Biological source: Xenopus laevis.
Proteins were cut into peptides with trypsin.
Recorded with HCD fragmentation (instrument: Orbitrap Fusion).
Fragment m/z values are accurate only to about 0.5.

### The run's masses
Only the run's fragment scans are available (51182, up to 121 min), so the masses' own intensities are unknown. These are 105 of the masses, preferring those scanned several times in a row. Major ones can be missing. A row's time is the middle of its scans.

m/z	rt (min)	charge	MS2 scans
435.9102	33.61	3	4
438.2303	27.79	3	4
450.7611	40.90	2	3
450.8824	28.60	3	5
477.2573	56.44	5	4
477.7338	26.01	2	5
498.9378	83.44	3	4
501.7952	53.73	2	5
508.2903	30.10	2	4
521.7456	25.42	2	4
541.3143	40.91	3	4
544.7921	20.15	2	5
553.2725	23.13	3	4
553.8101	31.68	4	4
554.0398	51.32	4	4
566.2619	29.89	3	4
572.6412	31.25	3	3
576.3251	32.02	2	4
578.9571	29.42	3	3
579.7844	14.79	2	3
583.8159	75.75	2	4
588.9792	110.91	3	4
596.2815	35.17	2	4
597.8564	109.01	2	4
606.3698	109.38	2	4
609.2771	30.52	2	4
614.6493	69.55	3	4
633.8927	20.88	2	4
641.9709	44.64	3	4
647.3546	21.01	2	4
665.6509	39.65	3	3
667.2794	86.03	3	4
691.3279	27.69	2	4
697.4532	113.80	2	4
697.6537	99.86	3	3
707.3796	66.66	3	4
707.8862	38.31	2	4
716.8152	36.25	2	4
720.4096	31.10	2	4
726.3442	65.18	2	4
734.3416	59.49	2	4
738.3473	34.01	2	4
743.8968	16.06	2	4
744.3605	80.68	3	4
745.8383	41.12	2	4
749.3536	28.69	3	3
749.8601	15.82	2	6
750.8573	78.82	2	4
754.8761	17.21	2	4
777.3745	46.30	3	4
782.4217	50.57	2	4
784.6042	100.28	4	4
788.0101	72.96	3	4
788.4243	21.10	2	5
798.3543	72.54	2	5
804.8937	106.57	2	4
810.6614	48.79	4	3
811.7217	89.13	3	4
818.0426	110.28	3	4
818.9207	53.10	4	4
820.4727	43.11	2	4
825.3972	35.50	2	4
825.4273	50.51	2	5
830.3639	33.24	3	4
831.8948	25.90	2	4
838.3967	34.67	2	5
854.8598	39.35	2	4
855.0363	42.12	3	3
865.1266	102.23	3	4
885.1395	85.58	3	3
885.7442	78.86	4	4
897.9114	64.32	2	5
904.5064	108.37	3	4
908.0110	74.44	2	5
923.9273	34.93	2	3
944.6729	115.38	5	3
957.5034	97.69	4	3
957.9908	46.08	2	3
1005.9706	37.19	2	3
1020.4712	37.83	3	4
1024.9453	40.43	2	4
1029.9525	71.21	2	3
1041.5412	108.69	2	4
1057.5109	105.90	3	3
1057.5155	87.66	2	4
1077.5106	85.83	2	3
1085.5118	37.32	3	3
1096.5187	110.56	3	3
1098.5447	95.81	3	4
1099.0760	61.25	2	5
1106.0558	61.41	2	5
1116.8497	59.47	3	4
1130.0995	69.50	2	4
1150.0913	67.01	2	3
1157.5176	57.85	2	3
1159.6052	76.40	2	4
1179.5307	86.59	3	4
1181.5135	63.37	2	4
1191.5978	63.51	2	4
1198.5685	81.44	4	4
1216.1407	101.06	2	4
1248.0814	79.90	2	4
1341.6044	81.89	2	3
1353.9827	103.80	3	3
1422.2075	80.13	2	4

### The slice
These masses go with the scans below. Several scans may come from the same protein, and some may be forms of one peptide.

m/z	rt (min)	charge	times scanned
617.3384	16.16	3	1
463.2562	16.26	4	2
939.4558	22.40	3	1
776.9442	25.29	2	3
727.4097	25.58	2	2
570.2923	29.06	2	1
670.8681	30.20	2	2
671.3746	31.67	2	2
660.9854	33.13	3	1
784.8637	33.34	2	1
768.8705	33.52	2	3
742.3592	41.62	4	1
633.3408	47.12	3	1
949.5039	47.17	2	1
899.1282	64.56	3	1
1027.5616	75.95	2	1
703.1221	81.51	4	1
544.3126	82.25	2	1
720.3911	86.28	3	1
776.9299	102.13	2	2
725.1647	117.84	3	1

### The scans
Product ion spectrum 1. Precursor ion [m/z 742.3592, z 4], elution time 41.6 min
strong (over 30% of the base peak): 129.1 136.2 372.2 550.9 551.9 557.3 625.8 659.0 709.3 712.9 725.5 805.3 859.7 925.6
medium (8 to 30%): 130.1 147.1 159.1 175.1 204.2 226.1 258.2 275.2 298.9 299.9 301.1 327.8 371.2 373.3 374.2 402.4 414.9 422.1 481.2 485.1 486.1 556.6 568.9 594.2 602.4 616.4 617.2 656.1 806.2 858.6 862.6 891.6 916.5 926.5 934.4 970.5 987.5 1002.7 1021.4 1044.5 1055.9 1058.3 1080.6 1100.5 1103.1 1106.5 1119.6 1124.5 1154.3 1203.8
What each peak is:
  129.1 y1-18
  136.2 b3^2+
  147.1 y1
  204.2 y2
  258.2 y3-17
  275.2 y3
  372.2 y4
  373.3 y4 iso1
  568.9 b11^2+
  616.4 y6
  712.9 b14^2+
  805.3 b16^2+
  858.6 y8
  862.6 b17^2+
  925.6 b19-18^2+
  934.4 b19^2+
  1021.4 b10
  1119.6 b22^2+
Interpretation: GRGGPPSQFHDSSNGQNGSLQEIMIPAGK
Certainty: 99%
Alternative assignments: n/a

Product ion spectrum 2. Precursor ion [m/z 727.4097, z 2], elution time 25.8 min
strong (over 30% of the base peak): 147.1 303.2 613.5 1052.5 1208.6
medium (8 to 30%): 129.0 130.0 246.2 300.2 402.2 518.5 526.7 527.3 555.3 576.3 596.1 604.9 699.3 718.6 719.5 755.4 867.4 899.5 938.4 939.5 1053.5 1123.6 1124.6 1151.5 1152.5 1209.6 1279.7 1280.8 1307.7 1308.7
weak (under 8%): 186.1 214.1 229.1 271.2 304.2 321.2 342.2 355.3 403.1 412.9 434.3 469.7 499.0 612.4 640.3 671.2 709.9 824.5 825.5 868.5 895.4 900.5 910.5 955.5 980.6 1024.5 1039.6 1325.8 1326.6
What each peak is:
  129.0 y1-18
  147.1 y1
  246.2 y2
  300.2 b3
  303.2 y3
  402.2 y4
  403.1 y4 iso1
  434.3 b9^2+
  527.3 a5
  555.3 b5
  576.3 b12^2+
  612.4 b6
  613.5 y13^2+
  640.3 y7-18
  699.3 b7
  718.6 p-18^2+
  755.4 y8
  824.5 y9-18
  825.5 y9-17
  867.4 b9
  868.5 b9 iso1
  899.5 y10
  900.5 y10 iso1
  910.5 a10
  938.4 b10
  939.5 b10 iso1
  1024.5 a11
  1052.5 b11
  1053.5 b11 iso1
  1123.6 a12
  1151.5 b12
  1152.5 b12 iso1
  1208.6 b13
  1209.6 b13 iso1
  1279.7 a14
  1307.7 b14
  1308.7 b14 iso1
Interpretation: LDAVRGSPAANVGVK
Certainty: 99%
Alternative assignments: n/a

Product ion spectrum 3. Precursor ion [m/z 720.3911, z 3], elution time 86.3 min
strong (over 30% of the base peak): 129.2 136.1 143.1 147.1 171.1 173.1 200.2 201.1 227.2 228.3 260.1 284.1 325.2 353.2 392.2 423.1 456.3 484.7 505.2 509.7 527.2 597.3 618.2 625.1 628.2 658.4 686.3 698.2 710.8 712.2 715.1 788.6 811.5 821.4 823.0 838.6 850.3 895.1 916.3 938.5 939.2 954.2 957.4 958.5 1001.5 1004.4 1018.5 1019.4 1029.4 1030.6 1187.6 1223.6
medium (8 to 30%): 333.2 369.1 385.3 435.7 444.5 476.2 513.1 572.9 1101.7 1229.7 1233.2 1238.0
What each peak is:
  129.2 y1-18
  143.1 a2
  147.1 y1
  171.1 b2
  200.2 y2-18
  284.1 b3
  392.2 y4
  505.2 y5
  597.3 y16^3+
  618.2 y6
  658.4 y12^2+
  715.1 b13^2+
  838.6 y15^2+
  895.1 y16^2+
  938.5 y17^2+
  957.4 y9
  1187.6 y11
Interpretation: GILSISWSKDDPELLLSSAK
Certainty: 99%
Alternative assignments: n/a

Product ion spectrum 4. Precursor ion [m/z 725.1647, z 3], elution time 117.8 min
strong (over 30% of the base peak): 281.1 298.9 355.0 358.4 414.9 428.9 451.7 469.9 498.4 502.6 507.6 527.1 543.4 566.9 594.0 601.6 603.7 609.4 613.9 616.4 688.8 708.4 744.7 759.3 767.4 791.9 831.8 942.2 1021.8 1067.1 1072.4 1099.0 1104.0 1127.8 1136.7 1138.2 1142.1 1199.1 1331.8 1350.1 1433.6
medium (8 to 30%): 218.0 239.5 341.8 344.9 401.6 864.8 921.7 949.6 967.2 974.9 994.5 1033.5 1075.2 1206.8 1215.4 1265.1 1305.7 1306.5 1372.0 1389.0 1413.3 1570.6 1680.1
What each peak is: no ion series assigned
Interpretation: unidentified

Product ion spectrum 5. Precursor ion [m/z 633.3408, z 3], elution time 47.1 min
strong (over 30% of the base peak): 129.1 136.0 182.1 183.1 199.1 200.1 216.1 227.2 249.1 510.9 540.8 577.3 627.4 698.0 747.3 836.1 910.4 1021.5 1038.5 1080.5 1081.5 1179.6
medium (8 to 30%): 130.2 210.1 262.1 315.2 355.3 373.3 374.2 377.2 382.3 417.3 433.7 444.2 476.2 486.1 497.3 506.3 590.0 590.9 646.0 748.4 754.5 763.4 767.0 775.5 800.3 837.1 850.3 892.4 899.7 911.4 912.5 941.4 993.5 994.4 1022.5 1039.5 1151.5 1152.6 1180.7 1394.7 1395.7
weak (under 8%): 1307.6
What each peak is:
  136.0 immonium Y
  200.1 a2
  210.1 b2-18
  373.3 b3-18
  382.3 y6^2+
  444.2 b8-18^2+
  476.2 a4
  497.3 y8^2+
  506.3 y4
  540.8 y9^2+
  627.4 p-18^3+
  698.0 y12^2+
  754.5 y13^2+
  763.4 y6
  800.3 b7-18
  836.1 y14^2+
  892.4 y7
  993.5 y8
  994.4 y8 iso1
  1080.5 y9
  1081.5 y9 iso1
  1179.6 y10
  1180.7 y10 iso1
  1307.6 y11
  1394.7 y12
  1395.7 y12 iso1
Interpretation: QVYISQVSTEKEFLAR
Certainty: 99%
Alternative assignments: n/a

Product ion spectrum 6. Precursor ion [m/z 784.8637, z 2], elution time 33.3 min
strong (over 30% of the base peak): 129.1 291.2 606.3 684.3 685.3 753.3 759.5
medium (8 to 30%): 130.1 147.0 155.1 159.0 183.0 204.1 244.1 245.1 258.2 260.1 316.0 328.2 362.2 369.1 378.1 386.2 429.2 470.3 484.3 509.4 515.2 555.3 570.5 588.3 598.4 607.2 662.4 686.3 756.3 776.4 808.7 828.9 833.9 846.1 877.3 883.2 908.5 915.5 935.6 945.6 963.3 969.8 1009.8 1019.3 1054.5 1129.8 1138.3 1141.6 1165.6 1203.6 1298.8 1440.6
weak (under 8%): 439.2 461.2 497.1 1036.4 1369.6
What each peak is:
  129.1 y1-18
  147.0 y1
  183.0 b2-17
  204.1 y2
  291.2 y3
  362.2 y4
  369.1 b4-17
  386.2 b4
  497.1 b5-18
  515.2 b5
  588.3 a6 or y6-18
  606.3 y6
  607.2 y6 iso1
  685.3 y12^2+
  963.3 b8
  1036.4 y9-18
  1054.5 y9
  1369.6 y12
  1440.6 y13
Interpretation: KAADETW(diox)EPFASGK
Certainty: 85%
Alternative assignments: n/a

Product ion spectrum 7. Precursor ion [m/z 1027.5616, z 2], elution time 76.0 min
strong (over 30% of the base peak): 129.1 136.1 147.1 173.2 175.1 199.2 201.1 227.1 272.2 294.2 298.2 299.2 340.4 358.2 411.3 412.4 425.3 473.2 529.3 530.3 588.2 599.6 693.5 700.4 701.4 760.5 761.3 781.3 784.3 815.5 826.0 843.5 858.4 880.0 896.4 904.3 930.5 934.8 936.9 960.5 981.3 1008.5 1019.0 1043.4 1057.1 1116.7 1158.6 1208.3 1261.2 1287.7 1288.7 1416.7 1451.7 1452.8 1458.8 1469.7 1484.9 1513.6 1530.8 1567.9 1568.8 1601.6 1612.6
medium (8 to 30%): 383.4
What each peak is:
  175.1 y1
  199.2 a2
  227.1 b2
  340.4 b3
  530.3 y4
  700.4 y6
  815.5 y7
  896.4 b8
  930.5 y8
  1043.4 y9
  1158.6 y10
  1287.7 y11
  1288.7 y11 iso1
  1416.7 y12
  1530.8 y13
  1601.6 y14
Interpretation: LLLLANEEDLDDGLNLKR
Certainty: 99%
Alternative assignments: n/a

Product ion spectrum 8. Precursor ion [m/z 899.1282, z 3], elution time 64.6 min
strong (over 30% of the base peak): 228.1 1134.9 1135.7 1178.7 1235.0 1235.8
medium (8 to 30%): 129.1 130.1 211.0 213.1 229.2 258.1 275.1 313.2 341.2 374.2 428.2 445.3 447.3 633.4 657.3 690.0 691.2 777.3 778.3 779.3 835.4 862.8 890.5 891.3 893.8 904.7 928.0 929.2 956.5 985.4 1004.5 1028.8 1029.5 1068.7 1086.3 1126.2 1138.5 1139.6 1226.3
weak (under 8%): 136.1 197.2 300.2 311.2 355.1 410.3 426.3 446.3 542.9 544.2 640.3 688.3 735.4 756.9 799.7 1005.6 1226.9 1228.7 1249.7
What each peak is:
  129.1 y1-18
  211.0 b2-17
  228.1 b2
  258.1 y2-17
  275.1 y2
  313.2 a3
  341.2 b3
  374.2 y3
  410.3 b4-18
  428.2 b4
  445.3 y4
  542.9 y15^3+
  657.3 y6
  756.9 y22^3+
  862.8 y16^2+
  928.0 y17^2+
  956.5 y18^2+
  985.4 y19^2+
  1028.8 y20^2+
  1068.7 b21^2+
  1086.3 y21^2+
  1126.2 b22^2+
  1134.9 y22^2+
  1228.7 y12
  1235.0 y24^2+
Interpretation: VQISPDSGGMPERIVSLTGNPDAVQK
Certainty: 99%
Alternative assignments: n/a

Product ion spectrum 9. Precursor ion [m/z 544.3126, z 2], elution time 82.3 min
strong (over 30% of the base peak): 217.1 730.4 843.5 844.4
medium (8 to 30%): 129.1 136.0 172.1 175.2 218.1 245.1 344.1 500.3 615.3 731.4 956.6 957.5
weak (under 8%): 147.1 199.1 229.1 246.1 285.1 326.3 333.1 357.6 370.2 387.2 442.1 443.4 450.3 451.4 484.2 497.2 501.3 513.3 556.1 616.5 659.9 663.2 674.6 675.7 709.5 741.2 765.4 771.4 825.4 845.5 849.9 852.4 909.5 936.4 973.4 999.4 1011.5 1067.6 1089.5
What each peak is:
  175.2 y1
  217.1 a2
  245.1 b2
  370.2 y3-17
  387.2 y3
  500.3 y4
  501.3 y4 iso1
  615.3 y5
  616.5 y5 iso1
  730.4 y6
  731.4 y6 iso1
  825.4 y7-18
  843.5 y7
  844.4 y7 iso1
  956.6 y8
Interpretation: MLLDDIVLR
Certainty: 99%
Alternative assignments: n/a

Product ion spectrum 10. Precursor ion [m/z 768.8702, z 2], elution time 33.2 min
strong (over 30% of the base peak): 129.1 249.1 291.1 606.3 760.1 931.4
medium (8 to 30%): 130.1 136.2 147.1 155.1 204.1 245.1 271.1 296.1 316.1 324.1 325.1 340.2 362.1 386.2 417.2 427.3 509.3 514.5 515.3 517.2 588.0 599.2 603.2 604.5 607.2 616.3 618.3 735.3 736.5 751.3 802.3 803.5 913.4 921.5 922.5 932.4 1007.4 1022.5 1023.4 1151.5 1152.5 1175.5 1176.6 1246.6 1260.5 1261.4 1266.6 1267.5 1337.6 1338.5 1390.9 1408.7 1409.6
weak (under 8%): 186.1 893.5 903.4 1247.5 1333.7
Relative to scan 6, the neutral mass is about 31.99 Da lighter. The peaks in common include scan 6's b4, y1, y2, y3, y4 and y6. Moved by the same mass: that scan's b8 to 931.4, y9 to 1022.5, y12 to 1337.6, y13 to 1408.7.
What each peak is:
  129.1 y1-18
  147.1 y1
  186.1 y2-18
  204.1 y2
  271.1 b3
  291.1 y3
  362.1 y4
  386.2 b4
  509.3 y5
  599.2 b6-17
  606.3 y6
  607.2 y6 iso1
  616.3 b6
  735.3 y7
  760.1 p-18^2+
  802.3 b7
  913.4 b8-18
  921.5 y8
  922.5 y8 iso1
  931.4 b8
  932.4 b8 iso1
  1022.5 y9
  1151.5 y10
  1152.5 y10 iso1
  1175.5 b10
  1246.6 b11
  1247.5 b11 iso1
  1266.6 y11
  1267.5 y11 iso1
  1333.7 b12
  1337.6 y12
  1338.5 y12 iso1
  1408.7 y13
Interpretation: KAADETWEPFASGK
Certainty: 99%
Alternative assignments: n/a

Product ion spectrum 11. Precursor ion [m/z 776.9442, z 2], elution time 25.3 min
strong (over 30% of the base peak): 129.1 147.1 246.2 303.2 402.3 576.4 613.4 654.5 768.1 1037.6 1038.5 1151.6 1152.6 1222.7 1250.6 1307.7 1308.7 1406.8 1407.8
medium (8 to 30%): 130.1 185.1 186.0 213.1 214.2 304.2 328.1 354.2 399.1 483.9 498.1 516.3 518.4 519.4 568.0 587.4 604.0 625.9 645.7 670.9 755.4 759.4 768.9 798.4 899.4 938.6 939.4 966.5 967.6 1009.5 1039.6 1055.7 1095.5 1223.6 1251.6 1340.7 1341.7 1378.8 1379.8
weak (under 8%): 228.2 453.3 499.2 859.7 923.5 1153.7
Against scan 2, the neutral mass is about 99.07 Da heavier. The peaks in common include that scan's y1, y2, y3, y4, y8, y10 and y13^2+. Shifted by that mass, divided by the ion's charge: scan 2's b3 to 399.1 (b4 here), b5 to 654.5 (b6 here), b7 to 798.4 (b8 here), b9 to 966.5 (b10 here), b9^2+ to 483.9 (b10^2+ here).
What each peak is:
  129.1 y1-18
  147.1 y1
  185.1 a2
  213.1 b2
  228.2 y2-18
  246.2 y2
  303.2 y3
  328.1 b3
  399.1 b4
  402.3 y4
  483.9 b10^2+
  516.3 y5
  519.4 b11^2+ or y11-18^2+
  576.4 b12^2+
  587.4 y6
  613.4 y13^2+
  625.9 b13^2+
  654.5 b6
  670.9 y14^2+
  755.4 y8
  768.1 p-18^2+
  798.4 b8
  899.4 y10
  966.5 b10
  967.6 b10 iso1
  1009.5 a11
  1037.6 b11
  1038.5 b11 iso1
  1055.7 y11
  1151.6 b12
  1152.6 b12 iso1
  1250.6 b13
  1251.6 b13 iso1
  1307.7 b14
  1308.7 b14 iso1
  1340.7 y14
  1378.8 a15
  1406.8 b15
  1407.8 b15 iso1
Interpretation: VLDAVRGSPAANVGVK
Certainty: 99%
Alternative assignments: n/a

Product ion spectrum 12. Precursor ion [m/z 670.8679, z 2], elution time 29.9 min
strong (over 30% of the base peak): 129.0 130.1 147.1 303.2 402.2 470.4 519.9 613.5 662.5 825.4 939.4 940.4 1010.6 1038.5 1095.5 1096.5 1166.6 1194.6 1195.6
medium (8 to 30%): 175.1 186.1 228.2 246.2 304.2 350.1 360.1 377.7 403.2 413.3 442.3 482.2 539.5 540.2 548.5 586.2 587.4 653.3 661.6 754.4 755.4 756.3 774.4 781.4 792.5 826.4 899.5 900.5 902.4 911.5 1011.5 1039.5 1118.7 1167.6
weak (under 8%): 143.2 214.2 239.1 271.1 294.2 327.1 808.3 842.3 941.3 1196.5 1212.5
Against scan 2, this peptide measures about 113.08 Da lighter. Shared peaks include scan 2's y1, y2, y3, y4, y8, y10 and y13^2+. Shifted by that mass, divided by the ion's charge: scan 2's b5 to 442.3 (b4 here), b7 to 586.2 (b6 here), b9 to 754.4 (b8 here), b9^2+ to 377.7 (b8^2+ here), b10 to 825.4 (b9 here).
What each peak is:
  129.0 y1-18
  147.1 y1
  228.2 y2-18
  246.2 y2
  303.2 y3
  377.7 b8^2+
  402.2 y4
  403.2 y4 iso1
  442.3 b4
  470.4 b10^2+
  482.2 b5-17
  519.9 b11^2+
  548.5 b12^2+
  586.2 b6
  587.4 y6
  613.5 y13^2+
  661.6 p-18^2+
  754.4 b8
  755.4 y8
  756.3 y8 iso1
  808.3 b9-17
  825.4 b9
  826.4 b9 iso1
  842.3 y9
  899.5 y10
  939.4 b10
  940.4 b10 iso1
  1038.5 b11
  1039.5 b11 iso1
  1095.5 b12
  1096.5 b12 iso1
  1194.6 b13
  1195.6 b13 iso1
Interpretation: DAVRGSPAANVGVK
Certainty: 99%
Alternative assignments: n/a

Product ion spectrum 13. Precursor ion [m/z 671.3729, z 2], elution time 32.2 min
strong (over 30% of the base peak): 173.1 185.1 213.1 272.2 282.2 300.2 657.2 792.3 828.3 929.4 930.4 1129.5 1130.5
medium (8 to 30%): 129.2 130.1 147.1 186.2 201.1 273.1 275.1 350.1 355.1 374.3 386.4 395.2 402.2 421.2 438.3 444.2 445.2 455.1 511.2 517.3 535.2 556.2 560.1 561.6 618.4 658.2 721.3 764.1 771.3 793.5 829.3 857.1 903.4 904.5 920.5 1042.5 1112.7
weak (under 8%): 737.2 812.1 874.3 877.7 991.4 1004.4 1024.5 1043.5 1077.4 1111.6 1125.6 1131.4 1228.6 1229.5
Against scan 8, this peptide measures about 1353.63 Da lighter. Shared peaks include scan 8's y2, y3, y4, y6 and y12.
What each peak is:
  147.1 y1
  185.1 a2
  213.1 b2
  272.2 a3
  275.1 y2
  282.2 b3-18
  300.2 b3
  374.3 y3
  386.4 y7^2+
  395.2 b4-18
  445.2 y4
  657.2 y6
  658.2 y6 iso1
  771.3 y7
  828.3 y8
  829.3 y8 iso1
  929.4 y9
  930.4 y9 iso1
  1024.5 y10-18
  1042.5 y10
  1043.5 y10 iso1
  1111.6 y11-18
  1129.5 y11
  1130.5 y11 iso1
  1228.6 y12
Interpretation: IVSLTGNPDAVQK
Certainty: 99%
Alternative assignments: n/a

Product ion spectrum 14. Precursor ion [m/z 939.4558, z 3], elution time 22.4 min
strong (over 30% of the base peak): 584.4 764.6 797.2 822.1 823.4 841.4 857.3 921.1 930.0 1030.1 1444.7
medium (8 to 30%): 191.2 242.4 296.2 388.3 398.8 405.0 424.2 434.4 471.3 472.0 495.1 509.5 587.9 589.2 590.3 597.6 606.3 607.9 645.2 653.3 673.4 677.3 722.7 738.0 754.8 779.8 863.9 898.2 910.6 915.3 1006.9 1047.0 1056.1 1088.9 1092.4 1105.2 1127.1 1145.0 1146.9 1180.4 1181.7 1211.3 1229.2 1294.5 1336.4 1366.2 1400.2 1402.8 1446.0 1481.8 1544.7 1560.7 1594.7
What each peak is: no ion series assigned
Interpretation: unknown

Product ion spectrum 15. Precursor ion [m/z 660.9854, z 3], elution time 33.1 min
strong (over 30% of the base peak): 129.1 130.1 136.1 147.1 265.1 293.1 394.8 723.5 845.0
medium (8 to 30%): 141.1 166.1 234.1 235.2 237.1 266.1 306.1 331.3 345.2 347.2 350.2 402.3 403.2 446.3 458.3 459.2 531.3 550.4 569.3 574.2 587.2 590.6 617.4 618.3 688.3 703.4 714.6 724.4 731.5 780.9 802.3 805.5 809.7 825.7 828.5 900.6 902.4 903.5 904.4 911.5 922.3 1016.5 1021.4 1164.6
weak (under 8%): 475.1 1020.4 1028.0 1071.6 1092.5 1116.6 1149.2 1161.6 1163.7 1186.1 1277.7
What each peak is:
  129.1 y1-18
  136.1 immonium Y
  147.1 y1
  234.1 y2
  265.1 a2
  293.1 b2
  347.2 y3
  403.2 b4-18
  446.3 y4
  550.4 b11-18^2+
  714.6 y13-18^2+
  723.5 y13^2+
  731.5 y6-18
  780.9 y14^2+
  809.7 y15^2+
  845.0 y16^2+
  900.6 y17-18^2+
  1092.5 y9
  1163.7 y10
  1277.7 y11
Interpretation: YEAGDPANANNDRFVLSK
Certainty: 99%
Alternative assignments: n/a

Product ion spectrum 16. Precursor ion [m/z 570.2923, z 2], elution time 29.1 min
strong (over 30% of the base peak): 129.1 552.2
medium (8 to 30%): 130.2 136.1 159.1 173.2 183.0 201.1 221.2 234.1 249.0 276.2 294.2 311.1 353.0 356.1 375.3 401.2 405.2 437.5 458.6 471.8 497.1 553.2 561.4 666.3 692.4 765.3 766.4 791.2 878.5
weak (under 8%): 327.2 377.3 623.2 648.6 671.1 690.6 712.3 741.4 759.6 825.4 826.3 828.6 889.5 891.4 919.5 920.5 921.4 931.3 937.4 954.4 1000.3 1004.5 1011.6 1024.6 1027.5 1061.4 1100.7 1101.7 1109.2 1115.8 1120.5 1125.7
What each peak is: no ion series assigned
Interpretation: unidentified

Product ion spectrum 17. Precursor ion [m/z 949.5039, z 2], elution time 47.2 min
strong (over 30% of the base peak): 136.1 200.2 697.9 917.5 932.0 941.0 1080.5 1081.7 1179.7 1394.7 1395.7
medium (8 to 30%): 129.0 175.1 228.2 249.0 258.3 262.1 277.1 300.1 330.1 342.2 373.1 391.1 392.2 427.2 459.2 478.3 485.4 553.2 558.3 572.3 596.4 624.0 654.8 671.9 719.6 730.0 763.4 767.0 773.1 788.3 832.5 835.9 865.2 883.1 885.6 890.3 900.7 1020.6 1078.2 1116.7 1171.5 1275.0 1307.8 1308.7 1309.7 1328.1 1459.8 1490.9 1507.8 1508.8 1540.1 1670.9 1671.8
Same neutral mass as scan 5, in a different charge state and at about the same time. Recurring here: that scan's y6, y9, y10, y11, y12, y12^2+ and y14^2+.
What each peak is:
  136.1 immonium Y
  175.1 y1
  200.2 a2
  228.2 b2
  342.2 y3-17
  373.1 b3-18
  391.1 b3
  697.9 y12^2+
  763.4 y6
  835.9 y14^2+
  885.6 y15^2+
  1080.5 y9
  1081.7 y9 iso1
  1179.7 y10
  1307.8 y11
  1308.7 y11 iso1
  1394.7 y12
  1395.7 y12 iso1
  1507.8 y13
  1670.9 y14
Interpretation: QVYISQVSTEKEFLAR
Certainty: 99%
Alternative assignments: n/a

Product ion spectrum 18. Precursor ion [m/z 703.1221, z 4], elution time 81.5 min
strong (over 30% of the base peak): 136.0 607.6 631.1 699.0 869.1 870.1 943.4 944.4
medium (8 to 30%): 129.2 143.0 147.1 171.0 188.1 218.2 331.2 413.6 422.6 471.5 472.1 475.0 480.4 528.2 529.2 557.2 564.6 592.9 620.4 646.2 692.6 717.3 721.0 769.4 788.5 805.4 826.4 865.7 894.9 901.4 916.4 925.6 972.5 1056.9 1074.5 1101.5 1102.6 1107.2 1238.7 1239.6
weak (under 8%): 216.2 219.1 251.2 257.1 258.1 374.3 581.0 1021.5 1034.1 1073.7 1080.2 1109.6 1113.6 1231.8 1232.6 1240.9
What each peak is:
  129.2 y1-18
  147.1 y1
  188.1 a2
  216.2 b2
  218.2 y2
  331.2 y3
  646.2 y6
  717.3 y7
  721.0 b15-18^2+
  769.4 y23^3+
  788.5 y8
  805.4 y16^2+
  865.7 y26^3+
  869.1 y18^2+
  901.4 y9
  916.4 y19-18^2+
  925.6 y19^2+
  943.4 b9-17
  944.4 b9-17 iso1
  972.5 y10
  1101.5 y11
  1113.6 b11-17
  1238.7 y12
  1239.6 y12 iso1
Interpretation: QSSSDRVTVIGAGVTLHEALAAADELAK
Certainty: 99%
Alternative assignments: n/a

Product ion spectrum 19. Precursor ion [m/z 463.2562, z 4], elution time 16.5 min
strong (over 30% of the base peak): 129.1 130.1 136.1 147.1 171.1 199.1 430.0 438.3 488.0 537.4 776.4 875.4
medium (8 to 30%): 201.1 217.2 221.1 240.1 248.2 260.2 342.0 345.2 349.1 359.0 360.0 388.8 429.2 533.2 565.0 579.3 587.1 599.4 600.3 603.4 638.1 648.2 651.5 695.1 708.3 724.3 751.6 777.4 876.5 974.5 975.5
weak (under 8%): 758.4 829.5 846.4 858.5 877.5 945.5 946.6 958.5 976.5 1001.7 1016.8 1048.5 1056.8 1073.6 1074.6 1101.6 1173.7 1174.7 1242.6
What each peak is:
  129.1 y1-18
  136.1 immonium Y
  147.1 y1
  221.1 b2
  248.2 y2
  349.1 b3
  388.8 y6^2+
  438.3 y7^2+
  488.0 y8^2+
  533.2 y4
  537.4 y9^2+
  587.1 y10^2+
  648.2 y5
  651.5 y11^2+
  695.1 y12^2+
  751.6 y13^2+
  758.4 y6-18
  776.4 y6
  875.4 y7
  958.5 b9-17
  974.5 y8
  1073.6 y9
  1074.6 b10
Interpretation: YGQISEVVVVKDRETK
Certainty: 99%
Alternative assignments: n/a

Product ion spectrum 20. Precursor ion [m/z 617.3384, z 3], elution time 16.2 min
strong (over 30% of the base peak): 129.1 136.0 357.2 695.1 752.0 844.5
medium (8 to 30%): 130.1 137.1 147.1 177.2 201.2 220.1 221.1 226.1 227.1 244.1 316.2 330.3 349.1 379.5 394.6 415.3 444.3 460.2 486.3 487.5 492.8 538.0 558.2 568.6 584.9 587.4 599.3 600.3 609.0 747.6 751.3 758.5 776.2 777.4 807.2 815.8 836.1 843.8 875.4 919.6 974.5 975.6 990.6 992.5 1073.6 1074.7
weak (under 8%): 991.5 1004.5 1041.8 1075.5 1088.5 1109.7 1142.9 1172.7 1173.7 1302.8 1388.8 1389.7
The same neutral mass as scan 19, in a different charge state and at about the same time. Recurring here: scan 19's b10, y1, y6, y7, y8, y9, y12^2+ and y13^2+.
What each peak is:
  129.1 y1-18
  136.0 immonium Y
  147.1 y1
  221.1 b2
  349.1 b3
  444.3 b4-18
  695.1 y12^2+
  751.3 y13^2+
  758.5 y6-18
  776.2 y6
  815.8 y14^2+
  875.4 y7
  974.5 y8
  1073.6 y9
  1074.7 b10
  1075.5 b10 iso1
  1172.7 y10
  1388.8 y12
Interpretation: YGQISEVVVVKDRETK
Certainty: 99%
Alternative assignments: n/a

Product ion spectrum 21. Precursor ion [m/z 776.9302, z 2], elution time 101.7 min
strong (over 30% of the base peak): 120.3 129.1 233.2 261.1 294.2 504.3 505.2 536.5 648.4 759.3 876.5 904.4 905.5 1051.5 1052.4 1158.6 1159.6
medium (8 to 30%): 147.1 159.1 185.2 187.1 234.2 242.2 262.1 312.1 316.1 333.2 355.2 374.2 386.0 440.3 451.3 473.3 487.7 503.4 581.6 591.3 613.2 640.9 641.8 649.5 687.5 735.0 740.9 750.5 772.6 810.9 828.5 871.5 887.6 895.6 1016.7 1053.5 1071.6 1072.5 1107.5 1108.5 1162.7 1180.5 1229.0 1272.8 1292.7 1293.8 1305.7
What each peak is: no ion series assigned
Interpretation: unknown

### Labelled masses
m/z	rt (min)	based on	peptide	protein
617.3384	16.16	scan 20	YGQISEVVVVKDRETK	cirbp-b
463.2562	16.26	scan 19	YGQISEVVVVKDRETK	cirbp-b
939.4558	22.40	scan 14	unknown	-
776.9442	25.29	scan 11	VLDAVRGSPAANVGVK	TTR of Bos taurus, a contaminant
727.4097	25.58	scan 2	LDAVRGSPAANVGVK	TTR of Bos taurus, a contaminant
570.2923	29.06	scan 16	unknown	-
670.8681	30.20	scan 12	DAVRGSPAANVGVK	TTR of Bos taurus, a contaminant
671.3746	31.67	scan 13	IVSLTGNPDAVQK	khsrp.S
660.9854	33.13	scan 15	YEAGDPANANNDRFVLSK	tktl2.L
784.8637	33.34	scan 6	KAADETW(diox)EPFASGK	TTR of Bos taurus, a contaminant
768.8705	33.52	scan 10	KAADETWEPFASGK	TTR of Bos taurus, a contaminant
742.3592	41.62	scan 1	GRGGPPSQFHDSSNGQNGSLQEIMIPAGK	khsrp.S
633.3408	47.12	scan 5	QVYISQVSTEKEFLAR	sec31b.L
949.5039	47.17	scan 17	QVYISQVSTEKEFLAR	sec31b.L
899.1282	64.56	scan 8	VQISPDSGGMPERIVSLTGNPDAVQK	khsrp.S
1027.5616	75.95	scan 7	LLLLANEEDLDDGLNLKR	eif2b3.L
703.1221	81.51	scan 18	QSSSDRVTVIGAGVTLHEALAAADELAK	tktl2.L
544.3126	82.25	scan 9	MLLDDIVLR	khsrp.S
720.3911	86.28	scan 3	GILSISWSKDDPELLLSSAK	sec31b.L
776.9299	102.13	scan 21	unknown	-
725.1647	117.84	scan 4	unknown	-

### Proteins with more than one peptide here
- Scans 1, 8, 9 and 13: 4 peptides of KH-type splicing regulatory protein S homeolog isoform X1 (khsrp.S, A0A8J0U2Y3). These scans cover residues 127-152 and 155-192 of its 673 residues.
- Scans 2, 6, 10, 11 and 12: 4 peptides of Transthyretin (TTR, O46375, Bos taurus), a common contaminant. These scans cover residues 36-51 and 55-68 of its 147 residues.
- Scans 3, 5 and 17: 2 peptides of Protein transport protein Sec31A (sec31b.L, A0A8J1L4K5). These scans cover residues 261-280 and 424-439 of its 1201 residues.
- Scans 15 and 18: 2 peptides of transketolase (tktl2.L, Q9I8J7). These scans cover residues 58-75 and 500-527 of its 625 residues.